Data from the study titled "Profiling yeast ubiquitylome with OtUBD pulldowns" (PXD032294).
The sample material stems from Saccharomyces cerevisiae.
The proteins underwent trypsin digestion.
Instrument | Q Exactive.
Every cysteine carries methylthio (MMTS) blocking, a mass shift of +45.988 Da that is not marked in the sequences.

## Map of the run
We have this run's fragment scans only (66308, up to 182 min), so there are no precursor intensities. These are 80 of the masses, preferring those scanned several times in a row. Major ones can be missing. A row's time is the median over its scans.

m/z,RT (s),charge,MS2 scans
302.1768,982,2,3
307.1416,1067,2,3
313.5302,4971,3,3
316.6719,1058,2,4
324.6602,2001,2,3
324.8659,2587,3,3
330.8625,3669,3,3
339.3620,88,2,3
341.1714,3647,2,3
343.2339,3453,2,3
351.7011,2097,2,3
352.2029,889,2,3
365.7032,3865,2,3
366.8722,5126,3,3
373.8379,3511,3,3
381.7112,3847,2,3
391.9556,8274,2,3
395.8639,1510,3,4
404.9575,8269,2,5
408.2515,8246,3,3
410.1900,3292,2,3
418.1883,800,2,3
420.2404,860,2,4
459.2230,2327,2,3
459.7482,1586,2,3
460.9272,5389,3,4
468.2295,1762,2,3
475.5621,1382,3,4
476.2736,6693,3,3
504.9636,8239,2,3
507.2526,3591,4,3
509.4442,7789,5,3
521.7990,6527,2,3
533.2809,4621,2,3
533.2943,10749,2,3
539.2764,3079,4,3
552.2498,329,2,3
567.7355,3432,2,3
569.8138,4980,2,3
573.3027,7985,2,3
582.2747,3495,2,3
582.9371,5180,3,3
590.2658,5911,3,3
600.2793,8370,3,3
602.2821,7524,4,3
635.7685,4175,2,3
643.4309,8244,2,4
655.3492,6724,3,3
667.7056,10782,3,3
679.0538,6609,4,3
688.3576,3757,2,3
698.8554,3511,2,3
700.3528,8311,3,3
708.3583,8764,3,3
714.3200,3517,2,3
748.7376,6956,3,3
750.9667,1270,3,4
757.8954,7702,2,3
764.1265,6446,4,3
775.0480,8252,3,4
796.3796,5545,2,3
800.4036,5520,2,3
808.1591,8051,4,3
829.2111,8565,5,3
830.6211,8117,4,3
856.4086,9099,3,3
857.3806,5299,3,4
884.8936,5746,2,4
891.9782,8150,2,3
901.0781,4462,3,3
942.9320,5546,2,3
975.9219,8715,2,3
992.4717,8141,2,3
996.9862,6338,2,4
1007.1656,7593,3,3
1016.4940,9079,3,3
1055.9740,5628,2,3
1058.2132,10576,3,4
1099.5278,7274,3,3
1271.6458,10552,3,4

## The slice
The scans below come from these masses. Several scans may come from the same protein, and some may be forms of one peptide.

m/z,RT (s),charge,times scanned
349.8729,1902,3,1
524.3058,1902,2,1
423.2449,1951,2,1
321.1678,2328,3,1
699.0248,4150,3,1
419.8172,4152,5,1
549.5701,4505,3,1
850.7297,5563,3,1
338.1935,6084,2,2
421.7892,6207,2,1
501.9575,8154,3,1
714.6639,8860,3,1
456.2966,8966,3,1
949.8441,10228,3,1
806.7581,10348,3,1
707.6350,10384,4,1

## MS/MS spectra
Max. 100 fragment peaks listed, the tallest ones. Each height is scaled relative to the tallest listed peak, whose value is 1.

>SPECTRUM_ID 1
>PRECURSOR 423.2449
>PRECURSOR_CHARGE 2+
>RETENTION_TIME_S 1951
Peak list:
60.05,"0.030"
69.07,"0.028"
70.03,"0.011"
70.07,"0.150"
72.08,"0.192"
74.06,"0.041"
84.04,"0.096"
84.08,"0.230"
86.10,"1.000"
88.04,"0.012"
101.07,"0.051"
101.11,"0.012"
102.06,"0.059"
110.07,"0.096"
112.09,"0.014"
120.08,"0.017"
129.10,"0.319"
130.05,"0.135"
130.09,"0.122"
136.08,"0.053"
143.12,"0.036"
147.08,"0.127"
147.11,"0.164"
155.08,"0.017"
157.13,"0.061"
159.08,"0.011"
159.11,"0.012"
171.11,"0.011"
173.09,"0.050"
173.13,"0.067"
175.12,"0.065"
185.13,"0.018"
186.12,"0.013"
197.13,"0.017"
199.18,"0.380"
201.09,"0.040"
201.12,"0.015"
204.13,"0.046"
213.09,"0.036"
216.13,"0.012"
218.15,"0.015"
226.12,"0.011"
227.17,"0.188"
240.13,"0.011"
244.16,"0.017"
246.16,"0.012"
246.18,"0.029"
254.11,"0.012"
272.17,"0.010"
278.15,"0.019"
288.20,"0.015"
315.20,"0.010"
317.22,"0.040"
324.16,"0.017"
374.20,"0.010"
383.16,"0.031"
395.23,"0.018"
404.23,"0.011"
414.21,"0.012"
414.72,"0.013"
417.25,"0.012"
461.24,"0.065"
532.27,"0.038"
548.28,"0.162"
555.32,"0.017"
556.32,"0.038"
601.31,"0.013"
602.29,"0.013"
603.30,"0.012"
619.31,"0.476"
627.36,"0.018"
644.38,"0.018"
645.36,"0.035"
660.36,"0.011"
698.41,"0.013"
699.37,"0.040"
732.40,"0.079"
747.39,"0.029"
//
Leading candidate: ILASGGTAR 99%
Peak labels: {"y1 +R": 175.12, "y2 +A": 246.16, "y4 +GT": 404.23, "y5 +G": 461.24, "y6 +S": 548.28, "y7 +A": 619.31, "y8 +L": 732.40, "b2 +IL": 227.17, "y7-H2O": 601.31, "y7-NH3": 602.29, "a2": 199.18, "int(TA-H2O)": 155.08, "int(LA-CO)": 157.13, "int(AS)": 159.08, "int(TA)": 173.09, "int(LA)": 185.13, "S immonium": 60.05, "T immonium": 74.06, "L/I immonium": 86.10, "R-NH3 immonium": 112.09}

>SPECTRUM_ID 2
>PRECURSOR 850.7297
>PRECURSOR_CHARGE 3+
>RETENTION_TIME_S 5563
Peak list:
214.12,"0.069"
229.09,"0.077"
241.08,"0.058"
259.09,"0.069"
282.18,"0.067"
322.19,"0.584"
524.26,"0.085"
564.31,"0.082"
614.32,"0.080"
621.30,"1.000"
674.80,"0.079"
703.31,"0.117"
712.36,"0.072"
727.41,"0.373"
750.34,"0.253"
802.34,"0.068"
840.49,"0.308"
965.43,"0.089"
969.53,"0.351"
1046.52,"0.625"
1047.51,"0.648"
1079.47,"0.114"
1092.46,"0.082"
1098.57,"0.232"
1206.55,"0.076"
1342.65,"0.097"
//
Leading candidate: LRQESLLEEEDENNTEPSDFR 90%
Peak labels: {"y2 +FR": 322.19, "y5 +PSD": 621.30, "y6 +E": 750.34, "y8 +NT": 965.43, "y9 +N": 1079.47, "b5": 614.32, "b6 +L": 727.41, "b7 +L": 840.49, "b8 +E": 969.53, "b9 +E": 1098.57, "b11 +ED": 1342.65, "int(NN)": 229.09, "int(EE-H2O)": 241.08, "int(EE)": 259.09}

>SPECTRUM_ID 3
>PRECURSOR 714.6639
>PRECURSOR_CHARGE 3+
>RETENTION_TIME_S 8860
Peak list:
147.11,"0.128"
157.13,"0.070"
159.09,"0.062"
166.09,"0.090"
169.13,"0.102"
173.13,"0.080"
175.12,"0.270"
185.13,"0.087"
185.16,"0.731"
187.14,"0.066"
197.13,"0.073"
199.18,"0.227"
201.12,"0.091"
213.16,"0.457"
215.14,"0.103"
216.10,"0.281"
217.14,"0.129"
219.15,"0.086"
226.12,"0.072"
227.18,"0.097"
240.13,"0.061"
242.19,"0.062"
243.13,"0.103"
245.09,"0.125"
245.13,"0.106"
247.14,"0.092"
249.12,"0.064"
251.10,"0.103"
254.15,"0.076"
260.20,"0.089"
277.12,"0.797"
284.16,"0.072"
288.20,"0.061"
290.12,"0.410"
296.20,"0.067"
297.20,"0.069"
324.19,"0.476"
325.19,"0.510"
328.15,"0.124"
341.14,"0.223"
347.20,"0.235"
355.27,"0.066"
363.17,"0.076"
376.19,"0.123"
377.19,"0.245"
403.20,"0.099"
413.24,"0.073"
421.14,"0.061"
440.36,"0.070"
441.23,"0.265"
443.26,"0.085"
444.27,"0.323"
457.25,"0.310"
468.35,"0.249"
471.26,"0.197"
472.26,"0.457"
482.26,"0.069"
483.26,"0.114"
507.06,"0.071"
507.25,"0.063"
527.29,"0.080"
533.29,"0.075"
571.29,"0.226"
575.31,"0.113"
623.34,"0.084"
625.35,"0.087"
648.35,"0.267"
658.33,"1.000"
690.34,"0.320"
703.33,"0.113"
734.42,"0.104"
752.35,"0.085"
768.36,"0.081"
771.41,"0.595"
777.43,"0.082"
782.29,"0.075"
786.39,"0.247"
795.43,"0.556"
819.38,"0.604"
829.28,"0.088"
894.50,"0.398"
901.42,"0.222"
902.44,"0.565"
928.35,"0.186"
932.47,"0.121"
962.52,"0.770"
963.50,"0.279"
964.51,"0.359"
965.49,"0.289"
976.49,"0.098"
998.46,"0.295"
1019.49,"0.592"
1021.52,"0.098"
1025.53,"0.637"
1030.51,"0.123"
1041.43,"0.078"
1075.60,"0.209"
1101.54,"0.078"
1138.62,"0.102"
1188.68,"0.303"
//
Leading candidate: YSDAM[Oxidation]MNVLAQMISNPNAR 50%; else YSDAMM[Oxidation]NVLAQMISNPNAR 45%
The site of the modification is ambiguous.
Peak labels for the first candidate: {"y1 +R": 175.12, "y4 +PNA": 457.25, "y5 +N": 571.29, "y6 +S": 658.33, "y7 +I": 771.41, "y8 +M": 902.44, "y9 +Q": 1030.51, "y10 +A": 1101.54, "b2 +YS": 251.10, "b7": 829.28, "b8 +V": 928.35, "b9 +L": 1041.43, "y9-NH3^2": 507.25, "y12-H2O^2": 648.35}

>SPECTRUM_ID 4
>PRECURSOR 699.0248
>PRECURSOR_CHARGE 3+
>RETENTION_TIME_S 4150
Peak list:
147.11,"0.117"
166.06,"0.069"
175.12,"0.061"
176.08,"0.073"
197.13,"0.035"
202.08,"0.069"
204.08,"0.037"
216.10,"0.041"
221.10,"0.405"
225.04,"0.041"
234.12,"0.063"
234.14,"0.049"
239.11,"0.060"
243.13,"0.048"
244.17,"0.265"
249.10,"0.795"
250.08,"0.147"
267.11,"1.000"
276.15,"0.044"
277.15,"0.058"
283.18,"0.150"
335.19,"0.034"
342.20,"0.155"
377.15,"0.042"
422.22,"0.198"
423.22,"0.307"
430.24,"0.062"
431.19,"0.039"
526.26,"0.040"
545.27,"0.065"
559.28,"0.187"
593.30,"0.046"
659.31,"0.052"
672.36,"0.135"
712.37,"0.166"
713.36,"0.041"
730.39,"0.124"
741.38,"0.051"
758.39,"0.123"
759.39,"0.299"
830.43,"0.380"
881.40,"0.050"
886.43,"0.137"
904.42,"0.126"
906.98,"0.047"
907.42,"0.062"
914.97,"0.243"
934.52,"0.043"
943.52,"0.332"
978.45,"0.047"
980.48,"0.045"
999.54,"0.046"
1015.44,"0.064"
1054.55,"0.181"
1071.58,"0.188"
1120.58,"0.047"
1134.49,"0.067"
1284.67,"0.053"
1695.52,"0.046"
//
Leading candidate: EHPGKFDNVQLASLHSTSK 99%
Peak labels: {"y1 +K": 147.11, "y2 +S": 234.14, "y3 +T": 335.19, "y4 +S": 422.22, "y5 +H": 559.28, "y6 +L": 672.36, "y7 +S": 759.39, "y8 +A": 830.43, "y9 +L": 943.52, "y10 +Q": 1071.58, "y12 +NV": 1284.67, "y17^2": 914.97, "b2 +EH": 267.11, "y7-H2O": 741.38, "y10-NH3": 1054.55, "b2-H2O": 249.10, "a2": 239.11, "int(PGK)": 283.18, "int(FDN)": 377.15, "int(PGKF)": 430.24, "int(PGKFD)": 545.27, "int(PGKFDN)": 659.31}

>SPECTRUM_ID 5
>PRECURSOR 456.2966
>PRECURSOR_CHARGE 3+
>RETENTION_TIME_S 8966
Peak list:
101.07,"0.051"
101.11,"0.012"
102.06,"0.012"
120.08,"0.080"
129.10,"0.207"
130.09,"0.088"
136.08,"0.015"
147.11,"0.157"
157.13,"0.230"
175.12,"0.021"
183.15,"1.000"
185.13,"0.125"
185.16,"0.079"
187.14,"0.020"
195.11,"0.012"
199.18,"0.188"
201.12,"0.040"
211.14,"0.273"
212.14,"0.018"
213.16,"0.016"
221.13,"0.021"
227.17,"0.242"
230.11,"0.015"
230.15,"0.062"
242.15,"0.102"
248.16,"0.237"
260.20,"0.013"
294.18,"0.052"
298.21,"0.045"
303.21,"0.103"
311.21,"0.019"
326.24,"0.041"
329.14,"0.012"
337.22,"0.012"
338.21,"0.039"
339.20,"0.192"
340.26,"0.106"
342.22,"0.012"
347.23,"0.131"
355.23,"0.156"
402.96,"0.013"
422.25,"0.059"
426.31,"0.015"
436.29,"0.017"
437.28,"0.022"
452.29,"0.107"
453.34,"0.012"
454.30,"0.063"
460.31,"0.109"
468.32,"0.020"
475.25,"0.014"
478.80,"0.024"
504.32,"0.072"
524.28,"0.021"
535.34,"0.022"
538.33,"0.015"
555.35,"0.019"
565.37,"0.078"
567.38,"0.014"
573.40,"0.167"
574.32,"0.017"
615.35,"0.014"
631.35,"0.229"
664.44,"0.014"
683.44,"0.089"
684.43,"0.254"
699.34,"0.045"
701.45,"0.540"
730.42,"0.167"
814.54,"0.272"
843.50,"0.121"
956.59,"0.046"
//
Leading candidate: ALLLLLVGGVDKR 99%
Peak labels: {"y1 +R": 175.12, "y2 +K": 303.21, "y5 +GVD": 574.32, "y6 +G": 631.35, "y7 +V": 730.42, "y8 +L": 843.50, "y8^2": 422.25, "y9 +L": 956.59, "y9^2": 478.80, "y10^2 +L": 535.34, "b2 +AL": 185.13, "b3 +L": 298.21, "a2": 157.13, "K immonium": 101.11}

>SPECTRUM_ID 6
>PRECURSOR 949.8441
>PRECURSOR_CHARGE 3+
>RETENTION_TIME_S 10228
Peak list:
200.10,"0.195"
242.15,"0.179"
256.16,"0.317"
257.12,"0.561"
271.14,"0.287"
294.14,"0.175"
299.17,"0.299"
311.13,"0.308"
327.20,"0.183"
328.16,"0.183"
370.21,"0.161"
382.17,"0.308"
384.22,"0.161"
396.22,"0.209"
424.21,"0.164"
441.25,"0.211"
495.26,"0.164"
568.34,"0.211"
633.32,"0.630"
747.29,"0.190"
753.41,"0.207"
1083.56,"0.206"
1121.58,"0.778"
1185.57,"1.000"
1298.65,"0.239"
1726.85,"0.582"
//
Leading candidate: IANAAAQLIAAIADIELPHGAW[Trp->Kynurenin]PELM[Oxidation]K 35%; else another sequence or form 65%
Peak labels: {"y2 +M[Oxidation]K": 294.14, "y5 +PEL": 633.32, "y10": 1185.57, "y11 +L": 1298.65, "y15": 1726.85, "b3 +IAN": 299.17, "b4 +A": 370.21, "b5 +A": 441.25, "b8 +AQL": 753.41, "b5-NH3": 424.21, "b6-NH3": 495.26, "int(AQ)": 200.10, "int(QL)": 242.15, "int(IAA)": 256.16, "int(ANA)": 257.12, "int(AAQ)": 271.14, "int(AAIA)": 327.20, "int(ANAA)": 328.16, "int(AAQL)": 384.22}

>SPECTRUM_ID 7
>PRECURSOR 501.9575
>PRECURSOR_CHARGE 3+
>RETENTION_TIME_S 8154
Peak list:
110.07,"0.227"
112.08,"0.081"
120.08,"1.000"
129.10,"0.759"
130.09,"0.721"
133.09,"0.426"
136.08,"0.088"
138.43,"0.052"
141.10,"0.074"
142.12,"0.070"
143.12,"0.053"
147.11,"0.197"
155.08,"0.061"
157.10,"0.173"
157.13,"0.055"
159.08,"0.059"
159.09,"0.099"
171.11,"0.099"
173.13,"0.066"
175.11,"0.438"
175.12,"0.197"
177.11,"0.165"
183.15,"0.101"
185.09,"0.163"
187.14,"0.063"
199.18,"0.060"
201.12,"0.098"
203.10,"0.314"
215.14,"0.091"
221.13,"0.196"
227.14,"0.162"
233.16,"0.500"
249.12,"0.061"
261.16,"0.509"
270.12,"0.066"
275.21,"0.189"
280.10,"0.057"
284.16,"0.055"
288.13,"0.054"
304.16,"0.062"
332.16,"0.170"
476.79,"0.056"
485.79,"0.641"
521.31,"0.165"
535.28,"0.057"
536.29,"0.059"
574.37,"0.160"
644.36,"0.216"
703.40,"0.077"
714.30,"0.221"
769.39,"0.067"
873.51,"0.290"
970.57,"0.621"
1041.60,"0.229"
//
Leading candidate: TTFLAPGLEWIKK 99%
Peak labels: {"y1 +K": 147.11, "y2 +K": 275.21, "y4 +WI": 574.37, "y5 +E": 703.40, "y7 +GL": 873.51, "y8 +P": 970.57, "y8^2": 485.79, "y9 +A": 1041.60, "y9^2": 521.31, "b2 +TT": 203.10, "y1-H2O": 129.10, "y1-NH3": 130.09, "y8-H2O^2": 476.79, "b2-H2O": 185.09, "b3-H2O": 332.16, "a2": 175.11, "int(GL-CO)": 143.12, "int(PG)": 155.08, "int(GL)": 171.11, "int(TF-CO)": 221.13, "int(FL-CO)": 233.16, "int(TF)": 249.12, "int(FL)": 261.16, "F immonium": 120.08, "W immonium": 159.09}

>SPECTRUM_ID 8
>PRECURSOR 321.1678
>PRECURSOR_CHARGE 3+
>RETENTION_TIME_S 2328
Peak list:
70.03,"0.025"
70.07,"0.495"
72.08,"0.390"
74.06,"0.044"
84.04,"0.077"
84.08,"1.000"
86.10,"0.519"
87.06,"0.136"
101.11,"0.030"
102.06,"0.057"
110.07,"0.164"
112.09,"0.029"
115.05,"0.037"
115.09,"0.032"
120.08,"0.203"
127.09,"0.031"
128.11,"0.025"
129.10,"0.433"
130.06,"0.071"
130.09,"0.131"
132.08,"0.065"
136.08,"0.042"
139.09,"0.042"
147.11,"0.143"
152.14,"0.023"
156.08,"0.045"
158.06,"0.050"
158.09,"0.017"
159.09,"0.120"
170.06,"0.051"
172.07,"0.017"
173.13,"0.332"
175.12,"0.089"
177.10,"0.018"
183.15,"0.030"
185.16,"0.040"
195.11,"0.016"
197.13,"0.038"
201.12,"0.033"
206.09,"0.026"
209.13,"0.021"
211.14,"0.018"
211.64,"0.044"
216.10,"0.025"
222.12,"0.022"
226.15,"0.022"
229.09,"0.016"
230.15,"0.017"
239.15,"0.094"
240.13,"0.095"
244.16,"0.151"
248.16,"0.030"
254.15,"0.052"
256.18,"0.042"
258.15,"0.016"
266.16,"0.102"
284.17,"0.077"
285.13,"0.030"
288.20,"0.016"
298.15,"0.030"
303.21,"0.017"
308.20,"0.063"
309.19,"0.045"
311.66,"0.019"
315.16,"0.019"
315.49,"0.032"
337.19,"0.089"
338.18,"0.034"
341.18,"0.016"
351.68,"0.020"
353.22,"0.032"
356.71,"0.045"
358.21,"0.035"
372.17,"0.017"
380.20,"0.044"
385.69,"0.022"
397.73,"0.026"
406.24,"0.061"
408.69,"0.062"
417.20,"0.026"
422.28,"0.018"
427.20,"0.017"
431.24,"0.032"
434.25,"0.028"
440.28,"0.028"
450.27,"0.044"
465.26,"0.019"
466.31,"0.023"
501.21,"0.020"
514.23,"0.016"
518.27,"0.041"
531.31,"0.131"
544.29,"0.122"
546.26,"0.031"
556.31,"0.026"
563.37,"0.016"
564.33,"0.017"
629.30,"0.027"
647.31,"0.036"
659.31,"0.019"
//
Leading candidate: KWESFHK 99%
Peak labels: {"y1 +K": 147.11, "y1^2": 74.06, "y2 +H": 284.17, "y3 +F": 431.24, "y4 +S": 518.27, "y5 +E": 647.31, "y6^2 +W": 417.20, "b2^2 +KW": 158.09, "y1-H2O": 129.10, "y1-NH3": 130.09, "y2-H2O": 266.16, "y5-H2O": 629.30, "y6-NH3^2": 408.69, "b2-NH3": 298.15, "b3-NH3": 427.20, "b4-NH3": 514.23, "a1": 101.11, "p-H2O^3": 315.16, "p-NH3^3": 315.49, "E-H2O immonium": 84.04, "K-NH3 immonium": 84.08, "E immonium": 102.06, "H immonium": 110.07, "F immonium": 120.08, "W immonium": 159.09}

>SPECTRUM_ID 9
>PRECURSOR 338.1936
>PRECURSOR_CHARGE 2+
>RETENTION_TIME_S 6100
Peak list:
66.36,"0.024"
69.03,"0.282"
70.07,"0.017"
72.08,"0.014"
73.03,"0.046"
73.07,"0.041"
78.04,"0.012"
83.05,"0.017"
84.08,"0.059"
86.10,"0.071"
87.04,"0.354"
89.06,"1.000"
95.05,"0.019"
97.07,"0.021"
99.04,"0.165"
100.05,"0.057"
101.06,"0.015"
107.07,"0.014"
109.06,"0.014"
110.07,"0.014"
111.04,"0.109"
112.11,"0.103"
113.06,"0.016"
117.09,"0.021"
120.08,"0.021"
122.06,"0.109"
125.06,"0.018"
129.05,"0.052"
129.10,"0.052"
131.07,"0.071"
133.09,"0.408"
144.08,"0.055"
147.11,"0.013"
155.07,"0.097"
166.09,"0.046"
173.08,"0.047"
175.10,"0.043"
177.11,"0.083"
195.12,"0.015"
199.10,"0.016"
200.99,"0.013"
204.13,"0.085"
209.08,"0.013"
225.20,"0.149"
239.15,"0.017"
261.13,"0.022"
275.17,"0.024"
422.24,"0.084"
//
Leading candidate: KGQSAGK 90%
Peak labels: {"y1 +K": 147.11, "y2 +G": 204.13, "y3 +A": 275.17, "y1-H2O": 129.10, "K-NH3 immonium": 84.08}

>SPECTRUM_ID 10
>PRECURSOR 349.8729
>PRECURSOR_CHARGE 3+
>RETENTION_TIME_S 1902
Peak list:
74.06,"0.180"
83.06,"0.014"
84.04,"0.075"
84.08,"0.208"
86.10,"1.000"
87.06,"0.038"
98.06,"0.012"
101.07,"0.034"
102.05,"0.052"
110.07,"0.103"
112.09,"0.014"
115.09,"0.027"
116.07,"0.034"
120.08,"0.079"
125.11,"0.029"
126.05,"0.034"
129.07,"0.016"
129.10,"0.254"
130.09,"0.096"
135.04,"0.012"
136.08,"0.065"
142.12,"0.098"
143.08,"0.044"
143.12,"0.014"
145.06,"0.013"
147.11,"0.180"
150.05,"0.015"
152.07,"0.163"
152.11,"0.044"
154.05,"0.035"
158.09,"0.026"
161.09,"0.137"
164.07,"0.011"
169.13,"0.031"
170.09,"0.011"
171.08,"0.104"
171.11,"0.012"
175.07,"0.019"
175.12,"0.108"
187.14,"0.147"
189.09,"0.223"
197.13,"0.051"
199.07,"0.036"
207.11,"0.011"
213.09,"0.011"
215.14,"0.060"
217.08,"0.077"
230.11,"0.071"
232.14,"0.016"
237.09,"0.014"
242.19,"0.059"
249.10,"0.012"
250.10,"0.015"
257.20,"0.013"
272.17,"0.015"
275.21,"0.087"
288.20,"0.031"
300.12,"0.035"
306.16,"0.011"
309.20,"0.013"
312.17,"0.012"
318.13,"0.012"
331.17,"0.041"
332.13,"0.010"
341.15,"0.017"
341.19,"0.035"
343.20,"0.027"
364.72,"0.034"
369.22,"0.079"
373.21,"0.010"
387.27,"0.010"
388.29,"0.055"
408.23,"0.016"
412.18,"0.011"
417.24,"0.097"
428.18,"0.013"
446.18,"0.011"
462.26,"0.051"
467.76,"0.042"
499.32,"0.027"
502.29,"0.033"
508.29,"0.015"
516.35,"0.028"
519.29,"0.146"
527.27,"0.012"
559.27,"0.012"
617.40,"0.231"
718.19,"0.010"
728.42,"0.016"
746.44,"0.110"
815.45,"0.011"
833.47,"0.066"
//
Leading candidate: LTSETQLKK 99%
Peak labels: {"y1 +K": 147.11, "y1^2": 74.06, "y2 +K": 275.21, "y3 +L": 388.29, "y4 +Q": 516.35, "y5 +T": 617.40, "y5^2": 309.20, "y6 +E": 746.44, "y7 +S": 833.47, "y7^2": 417.24, "y8^2 +T": 467.76, "y8^3": 312.17, "b2 +LT": 215.14, "y1-H2O": 129.10, "y1-NH3": 130.09, "y2-H2O": 257.20, "y4-NH3": 499.32, "y6-H2O": 728.42, "y6-H2O^2": 364.72, "y7-H2O^2": 408.23, "b2-H2O": 197.13, "a2": 187.14, "int(TS-CO)": 161.09, "int(TS-H2O)": 171.08, "int(TS)": 189.09, "int(SE-H2O)": 199.07, "int(SE)": 217.08, "int(TQ)": 230.11, "int(LK)": 242.19, "int(TSE-H2O)": 300.12, "int(TSE)": 318.13, "int(TQL)": 343.20, "int(SETQ)": 446.18, "E-H2O immonium": 84.04, "K-NH3 immonium": 84.08, "L/I immonium": 86.10, "Q immonium": 101.07, "E immonium": 102.05}

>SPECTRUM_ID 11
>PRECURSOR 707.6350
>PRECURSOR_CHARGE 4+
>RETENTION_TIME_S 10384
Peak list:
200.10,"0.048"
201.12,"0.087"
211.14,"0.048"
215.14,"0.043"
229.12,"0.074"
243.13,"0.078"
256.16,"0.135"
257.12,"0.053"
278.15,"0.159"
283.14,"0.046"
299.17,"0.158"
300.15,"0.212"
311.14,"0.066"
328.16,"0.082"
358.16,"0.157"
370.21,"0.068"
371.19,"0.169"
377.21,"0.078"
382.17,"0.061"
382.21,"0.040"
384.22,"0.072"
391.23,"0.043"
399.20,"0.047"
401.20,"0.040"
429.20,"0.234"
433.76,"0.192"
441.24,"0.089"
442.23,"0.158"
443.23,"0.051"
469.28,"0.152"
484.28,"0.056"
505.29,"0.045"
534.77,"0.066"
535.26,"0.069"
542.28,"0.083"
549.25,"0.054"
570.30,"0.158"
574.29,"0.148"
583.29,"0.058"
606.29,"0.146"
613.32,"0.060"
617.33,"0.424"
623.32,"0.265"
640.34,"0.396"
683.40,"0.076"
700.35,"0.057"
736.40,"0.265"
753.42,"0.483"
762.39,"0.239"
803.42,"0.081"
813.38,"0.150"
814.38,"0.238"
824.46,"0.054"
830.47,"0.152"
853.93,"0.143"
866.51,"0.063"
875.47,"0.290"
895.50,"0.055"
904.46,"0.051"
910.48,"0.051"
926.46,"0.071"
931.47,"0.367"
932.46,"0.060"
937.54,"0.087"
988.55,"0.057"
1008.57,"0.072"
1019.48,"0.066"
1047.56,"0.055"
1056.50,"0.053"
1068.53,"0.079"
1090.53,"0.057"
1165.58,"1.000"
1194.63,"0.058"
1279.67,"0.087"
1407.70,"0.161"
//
Leading candidate: IANAAAQLIAAIADIELPHGAWPELMK 99%
Peak labels: {"y2 +MK": 278.15, "y3 +L": 391.23, "y5 +PE": 617.33, "y6 +W": 803.42, "y8 +GA": 931.47, "y9 +H": 1068.53, "y9^2": 534.77, "y10 +P": 1165.58, "y10^2": 583.29, "y12 +EL": 1407.70, "y15^2 +ADI": 853.93, "y16^2 +I": 910.48, "b3 +IAN": 299.17, "b4 +A": 370.21, "b5 +A": 441.24, "b7 +AQ": 640.34, "b8 +L": 753.42, "b9 +I": 866.51, "b10 +A": 937.54, "b11 +A": 1008.57, "y10-H2O^2": 574.29, "b7-NH3": 623.32, "b8-NH3": 736.40, "int(AQ)": 200.10, "int(DI-CO)": 201.12, "int(LP)": 211.14, "int(IE-CO)": 215.14, "int(DI)": 229.12, "int(IE)": 243.13, "int(IAA)": 256.16, "int(ANA)": 257.12, "int(IAD)": 300.15, "int(ANAA)": 328.16, "int(DIE)": 358.16, "int(AIAD)": 371.19, "int(AAQL)": 384.22, "int(ADIE)": 429.20, "int(PHGAW)": 549.25}

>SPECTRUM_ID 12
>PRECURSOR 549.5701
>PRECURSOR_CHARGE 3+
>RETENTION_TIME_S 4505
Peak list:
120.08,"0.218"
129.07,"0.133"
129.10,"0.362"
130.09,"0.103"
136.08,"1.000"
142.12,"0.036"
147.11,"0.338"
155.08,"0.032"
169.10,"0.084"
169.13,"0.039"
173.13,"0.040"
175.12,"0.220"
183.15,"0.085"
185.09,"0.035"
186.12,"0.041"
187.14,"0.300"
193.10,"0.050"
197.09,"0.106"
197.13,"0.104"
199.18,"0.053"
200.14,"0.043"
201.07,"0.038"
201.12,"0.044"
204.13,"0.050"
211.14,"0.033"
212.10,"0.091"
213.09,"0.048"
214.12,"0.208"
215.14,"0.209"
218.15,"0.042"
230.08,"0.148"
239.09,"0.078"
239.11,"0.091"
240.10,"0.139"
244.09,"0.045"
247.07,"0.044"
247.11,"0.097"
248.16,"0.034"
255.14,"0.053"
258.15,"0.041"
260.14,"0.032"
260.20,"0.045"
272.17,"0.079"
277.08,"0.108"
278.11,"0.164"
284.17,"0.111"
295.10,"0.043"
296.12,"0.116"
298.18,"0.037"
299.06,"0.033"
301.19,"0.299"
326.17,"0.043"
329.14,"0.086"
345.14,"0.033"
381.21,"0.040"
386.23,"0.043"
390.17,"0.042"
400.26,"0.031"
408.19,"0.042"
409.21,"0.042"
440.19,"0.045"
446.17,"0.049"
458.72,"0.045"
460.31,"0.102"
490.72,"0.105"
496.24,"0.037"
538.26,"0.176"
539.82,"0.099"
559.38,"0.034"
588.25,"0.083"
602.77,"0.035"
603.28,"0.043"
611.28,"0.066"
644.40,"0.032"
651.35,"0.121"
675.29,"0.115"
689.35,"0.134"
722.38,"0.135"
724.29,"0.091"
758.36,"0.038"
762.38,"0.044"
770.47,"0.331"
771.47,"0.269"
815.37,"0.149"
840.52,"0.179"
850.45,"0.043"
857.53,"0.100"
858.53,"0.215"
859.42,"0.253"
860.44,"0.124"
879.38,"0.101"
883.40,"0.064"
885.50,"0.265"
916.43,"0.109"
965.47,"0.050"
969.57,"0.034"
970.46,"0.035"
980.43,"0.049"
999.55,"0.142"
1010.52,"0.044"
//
Leading candidate: GGYM[Oxidation]ELTGFSHEM[Oxidation]R 90%
Peak labels: {"y1 +R": 175.12, "y4 +HEM[Oxidation]": 588.25, "y5 +S": 675.29, "y7 +GF": 879.38, "y7^2": 440.19, "y8 +T": 980.43, "y8^2": 490.72, "b3 +GGY": 278.11, "y5-H2O^2": 329.14, "y6-CH4SO": 758.36, "y7-CH4SO^2": 408.19, "y8-CH4SO": 916.43, "y8-CH4SO^2": 458.72, "y9-H2O^2": 538.26, "y10-H2O^2": 602.77, "int(M[Oxidation]EL)": 390.17, "F immonium": 120.08, "Y immonium": 136.08}

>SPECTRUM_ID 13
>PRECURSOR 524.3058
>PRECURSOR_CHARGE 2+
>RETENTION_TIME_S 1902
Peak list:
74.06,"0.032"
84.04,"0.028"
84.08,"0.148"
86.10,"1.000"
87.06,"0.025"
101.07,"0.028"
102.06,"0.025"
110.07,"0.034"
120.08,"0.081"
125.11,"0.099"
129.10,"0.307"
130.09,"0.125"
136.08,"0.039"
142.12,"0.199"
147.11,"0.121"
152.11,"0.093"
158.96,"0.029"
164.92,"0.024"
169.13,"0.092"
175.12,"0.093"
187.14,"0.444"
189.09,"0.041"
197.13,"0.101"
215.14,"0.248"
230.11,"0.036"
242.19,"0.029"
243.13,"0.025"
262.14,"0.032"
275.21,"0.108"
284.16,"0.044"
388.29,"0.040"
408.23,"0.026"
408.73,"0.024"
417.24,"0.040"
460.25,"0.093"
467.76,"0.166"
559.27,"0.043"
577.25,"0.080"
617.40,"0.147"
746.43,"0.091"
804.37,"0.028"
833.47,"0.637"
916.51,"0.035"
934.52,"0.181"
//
The same neutral mass as scan 10, in a different charge state and at about the same time. Shared peaks include scan 10's y1, y2, y3, y5, y6, y7, y7^2 and y8^2.
Leading candidate: LTSETQLKK 99%
Peak labels: {"y1 +K": 147.11, "y2 +K": 275.21, "y3 +L": 388.29, "y5 +TQ": 617.40, "y6 +E": 746.43, "y7 +S": 833.47, "y7^2": 417.24, "y8 +T": 934.52, "y8^2": 467.76, "b2 +LT": 215.14, "y1-H2O": 129.10, "y1-NH3": 130.09, "y7-H2O^2": 408.23, "y7-NH3^2": 408.73, "y8-H2O": 916.51, "b2-H2O": 197.13, "b3-H2O": 284.16, "a2": 187.14, "int(TS)": 189.09, "int(TQ)": 230.11, "int(LK)": 242.19, "T immonium": 74.06, "E-H2O immonium": 84.04, "K-NH3 immonium": 84.08, "L/I immonium": 86.10, "Q immonium": 101.07, "E immonium": 102.06}

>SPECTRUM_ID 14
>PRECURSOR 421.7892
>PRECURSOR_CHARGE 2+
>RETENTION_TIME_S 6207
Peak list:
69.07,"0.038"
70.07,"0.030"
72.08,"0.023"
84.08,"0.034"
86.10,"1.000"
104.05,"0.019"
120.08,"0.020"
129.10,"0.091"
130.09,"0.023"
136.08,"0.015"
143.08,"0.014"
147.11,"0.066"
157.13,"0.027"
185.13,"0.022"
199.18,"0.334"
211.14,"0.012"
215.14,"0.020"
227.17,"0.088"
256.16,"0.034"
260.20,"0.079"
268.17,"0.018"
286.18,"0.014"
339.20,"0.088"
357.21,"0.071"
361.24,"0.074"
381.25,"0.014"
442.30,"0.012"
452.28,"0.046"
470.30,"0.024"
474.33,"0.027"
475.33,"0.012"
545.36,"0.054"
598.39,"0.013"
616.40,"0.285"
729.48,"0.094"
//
Leading candidate: ILAALTLK 99%
Peak labels: {"y1 +K": 147.11, "y2 +L": 260.20, "y3 +T": 361.24, "y4 +L": 474.33, "y5 +A": 545.36, "y6 +A": 616.40, "y7 +L": 729.48, "b2 +IL": 227.17, "y1-H2O": 129.10, "y1-NH3": 130.09, "y6-H2O": 598.39, "a2": 199.18, "int(AA)": 143.08, "int(LA-CO)": 157.13, "int(LA)": 185.13, "int(LT)": 215.14, "int(LAA)": 256.16, "int(ALT-H2O)": 268.17, "int(ALT)": 286.18, "int(AALT)": 357.21, "K-NH3 immonium": 84.08, "L/I immonium": 86.10}

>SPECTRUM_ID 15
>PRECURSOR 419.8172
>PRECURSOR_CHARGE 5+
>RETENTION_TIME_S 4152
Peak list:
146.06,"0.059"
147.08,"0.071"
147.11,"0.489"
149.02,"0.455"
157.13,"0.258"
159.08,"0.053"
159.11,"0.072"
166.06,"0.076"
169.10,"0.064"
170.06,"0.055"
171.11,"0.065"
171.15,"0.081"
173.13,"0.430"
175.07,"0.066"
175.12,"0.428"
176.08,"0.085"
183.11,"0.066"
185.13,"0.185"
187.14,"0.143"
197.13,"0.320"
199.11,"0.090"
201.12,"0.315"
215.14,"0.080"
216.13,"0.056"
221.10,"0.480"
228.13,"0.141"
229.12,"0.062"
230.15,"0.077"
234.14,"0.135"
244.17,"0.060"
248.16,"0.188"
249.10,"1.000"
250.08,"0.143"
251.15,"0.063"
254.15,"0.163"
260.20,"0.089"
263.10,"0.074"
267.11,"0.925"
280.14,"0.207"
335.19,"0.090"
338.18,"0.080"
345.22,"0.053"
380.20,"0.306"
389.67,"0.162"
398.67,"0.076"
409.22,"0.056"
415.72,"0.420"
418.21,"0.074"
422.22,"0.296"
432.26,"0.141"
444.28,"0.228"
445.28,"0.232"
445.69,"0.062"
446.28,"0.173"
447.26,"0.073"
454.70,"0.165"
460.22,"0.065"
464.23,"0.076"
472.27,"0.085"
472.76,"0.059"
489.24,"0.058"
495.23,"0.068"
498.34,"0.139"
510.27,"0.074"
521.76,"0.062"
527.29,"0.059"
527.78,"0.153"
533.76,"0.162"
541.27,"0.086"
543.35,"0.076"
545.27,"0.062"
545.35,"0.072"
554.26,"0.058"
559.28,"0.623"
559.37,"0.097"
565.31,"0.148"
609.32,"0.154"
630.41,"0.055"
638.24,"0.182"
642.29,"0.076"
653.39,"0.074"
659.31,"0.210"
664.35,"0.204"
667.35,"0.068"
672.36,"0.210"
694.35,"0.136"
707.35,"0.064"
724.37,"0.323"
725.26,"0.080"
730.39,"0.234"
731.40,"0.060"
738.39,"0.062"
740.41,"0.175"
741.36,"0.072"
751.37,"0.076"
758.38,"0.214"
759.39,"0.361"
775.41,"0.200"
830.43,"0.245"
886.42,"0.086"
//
The same neutral mass as scan 4, at another charge and at about the same time. Recurring here: scan 4's y1, y2, y3, y4, y5, y6, y7 and y8.
Leading candidate: EHPGKFDNVQLASLHSTSK 99%
Peak labels: {"y1 +K": 147.11, "y2 +S": 234.14, "y3 +T": 335.19, "y4 +S": 422.22, "y5 +H": 559.28, "y5^2": 280.14, "y6 +L": 672.36, "y7 +S": 759.39, "y7^2": 380.20, "y8 +A": 830.43, "y8^2": 415.72, "y9^2 +L": 472.27, "b2 +EH": 267.11, "y2-H2O": 216.13, "y5-H2O": 541.27, "y10-H2O^2": 527.29, "y10-NH3^2": 527.78, "b2-H2O": 249.10, "b8-NH3^2": 454.70, "int(SLH)": 338.18, "int(ASLH)": 409.22, "int(PGKFD)": 545.27, "int(PGKFDN)": 659.31}

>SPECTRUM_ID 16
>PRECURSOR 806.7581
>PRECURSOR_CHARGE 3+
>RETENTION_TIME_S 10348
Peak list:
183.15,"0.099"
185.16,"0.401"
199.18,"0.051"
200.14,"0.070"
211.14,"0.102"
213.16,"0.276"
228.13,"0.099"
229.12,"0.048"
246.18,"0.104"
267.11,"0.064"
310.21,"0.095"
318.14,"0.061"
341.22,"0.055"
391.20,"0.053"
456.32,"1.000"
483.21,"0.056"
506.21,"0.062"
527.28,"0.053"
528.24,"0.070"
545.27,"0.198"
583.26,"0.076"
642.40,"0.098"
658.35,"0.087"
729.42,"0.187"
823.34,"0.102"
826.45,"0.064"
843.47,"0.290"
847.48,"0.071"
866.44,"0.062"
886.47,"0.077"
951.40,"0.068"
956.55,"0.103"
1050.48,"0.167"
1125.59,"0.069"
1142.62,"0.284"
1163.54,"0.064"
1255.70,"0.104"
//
Leading candidate: VLCGSPGYINLLDALNSWPLVK 99%
Peak labels: {"y2 +VK": 246.18, "y4 +PL": 456.32, "y5 +W": 642.40, "y6 +S": 729.42, "y7 +N": 843.47, "y8 +L": 956.55, "y10 +DA": 1142.62, "y11 +L": 1255.70, "b2 +VL": 213.16, "b5 +CGS": 506.21, "b8 +PGY": 823.34, "b10 +IN": 1050.48, "b11 +L": 1163.54, "y7-NH3": 826.45, "y10-NH3": 1125.59, "a2": 185.16, "int(PL-CO)": 183.15, "int(IN-CO)": 200.14, "int(PL)": 211.14, "int(IN)": 228.13, "int(LD)": 229.12, "int(PLV)": 310.21, "int(PGY)": 318.14, "int(INL)": 341.22, "int(YIN)": 391.20, "int(PGYIN)": 545.27, "int(PGYINL)": 658.35}

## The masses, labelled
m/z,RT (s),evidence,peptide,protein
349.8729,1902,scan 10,LTSETQLKK,KAP95
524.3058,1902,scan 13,LTSETQLKK,KAP95
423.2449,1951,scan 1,ILASGGTAR,ADE17
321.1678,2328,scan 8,KWESFHK,ALT1
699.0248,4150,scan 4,EHPGKFDNVQLASLHSTSK,ALT1
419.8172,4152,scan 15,EHPGKFDNVQLASLHSTSK,ALT1
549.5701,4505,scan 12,GGYM[Oxidation]ELTGFSHEM[Oxidation]R,ALT1
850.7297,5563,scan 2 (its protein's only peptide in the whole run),LRQESLLEEEDENNTEPSDFR,CEP3 (rests on one peptide)
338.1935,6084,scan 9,KGQSAGK,RPL14A (or a close relative)
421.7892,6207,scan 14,ILAALTLK,KAP95
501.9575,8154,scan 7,TTFLAPGLEWIKK,ALT1
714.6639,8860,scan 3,YSDAM[Oxidation]MNVLAQMISNPNAR (site uncertain),KAP95
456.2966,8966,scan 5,ALLLLLVGGVDKR,MCM7
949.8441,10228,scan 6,IANAAAQLIAAIADIELPHGAW[Trp->Kynurenin]PELM[Oxidation]K (only a guess),"KAP95, if the peptide is right"
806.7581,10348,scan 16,VLCGSPGYINLLDALNSWPLVK,ADE17
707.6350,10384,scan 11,IANAAAQLIAAIADIELPHGAWPELMK,KAP95

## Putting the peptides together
- Scans 1 and 16: 2 peptides of Bifunctional purine biosynthesis protein ADE17 (ADE17, P38009). These scans cover residues 32-40 and 230-251 of its 592 residues.
- Scans 3, 10, 11, 13 and 14: 4 peptides of Importin subunit beta-1 (KAP95, Q06142). These scans cover residues 23-31, 59-66, 111-137 and 677-695 of its 861 residues. Scan 6 may belong here too.
- Scans 4, 7, 8, 12 and 15: 4 peptides of Alanine aminotransferase, mitochondrial (ALT1, P52893). These scans cover residues 394-412, 422-435 and 566-584 of its 592 residues.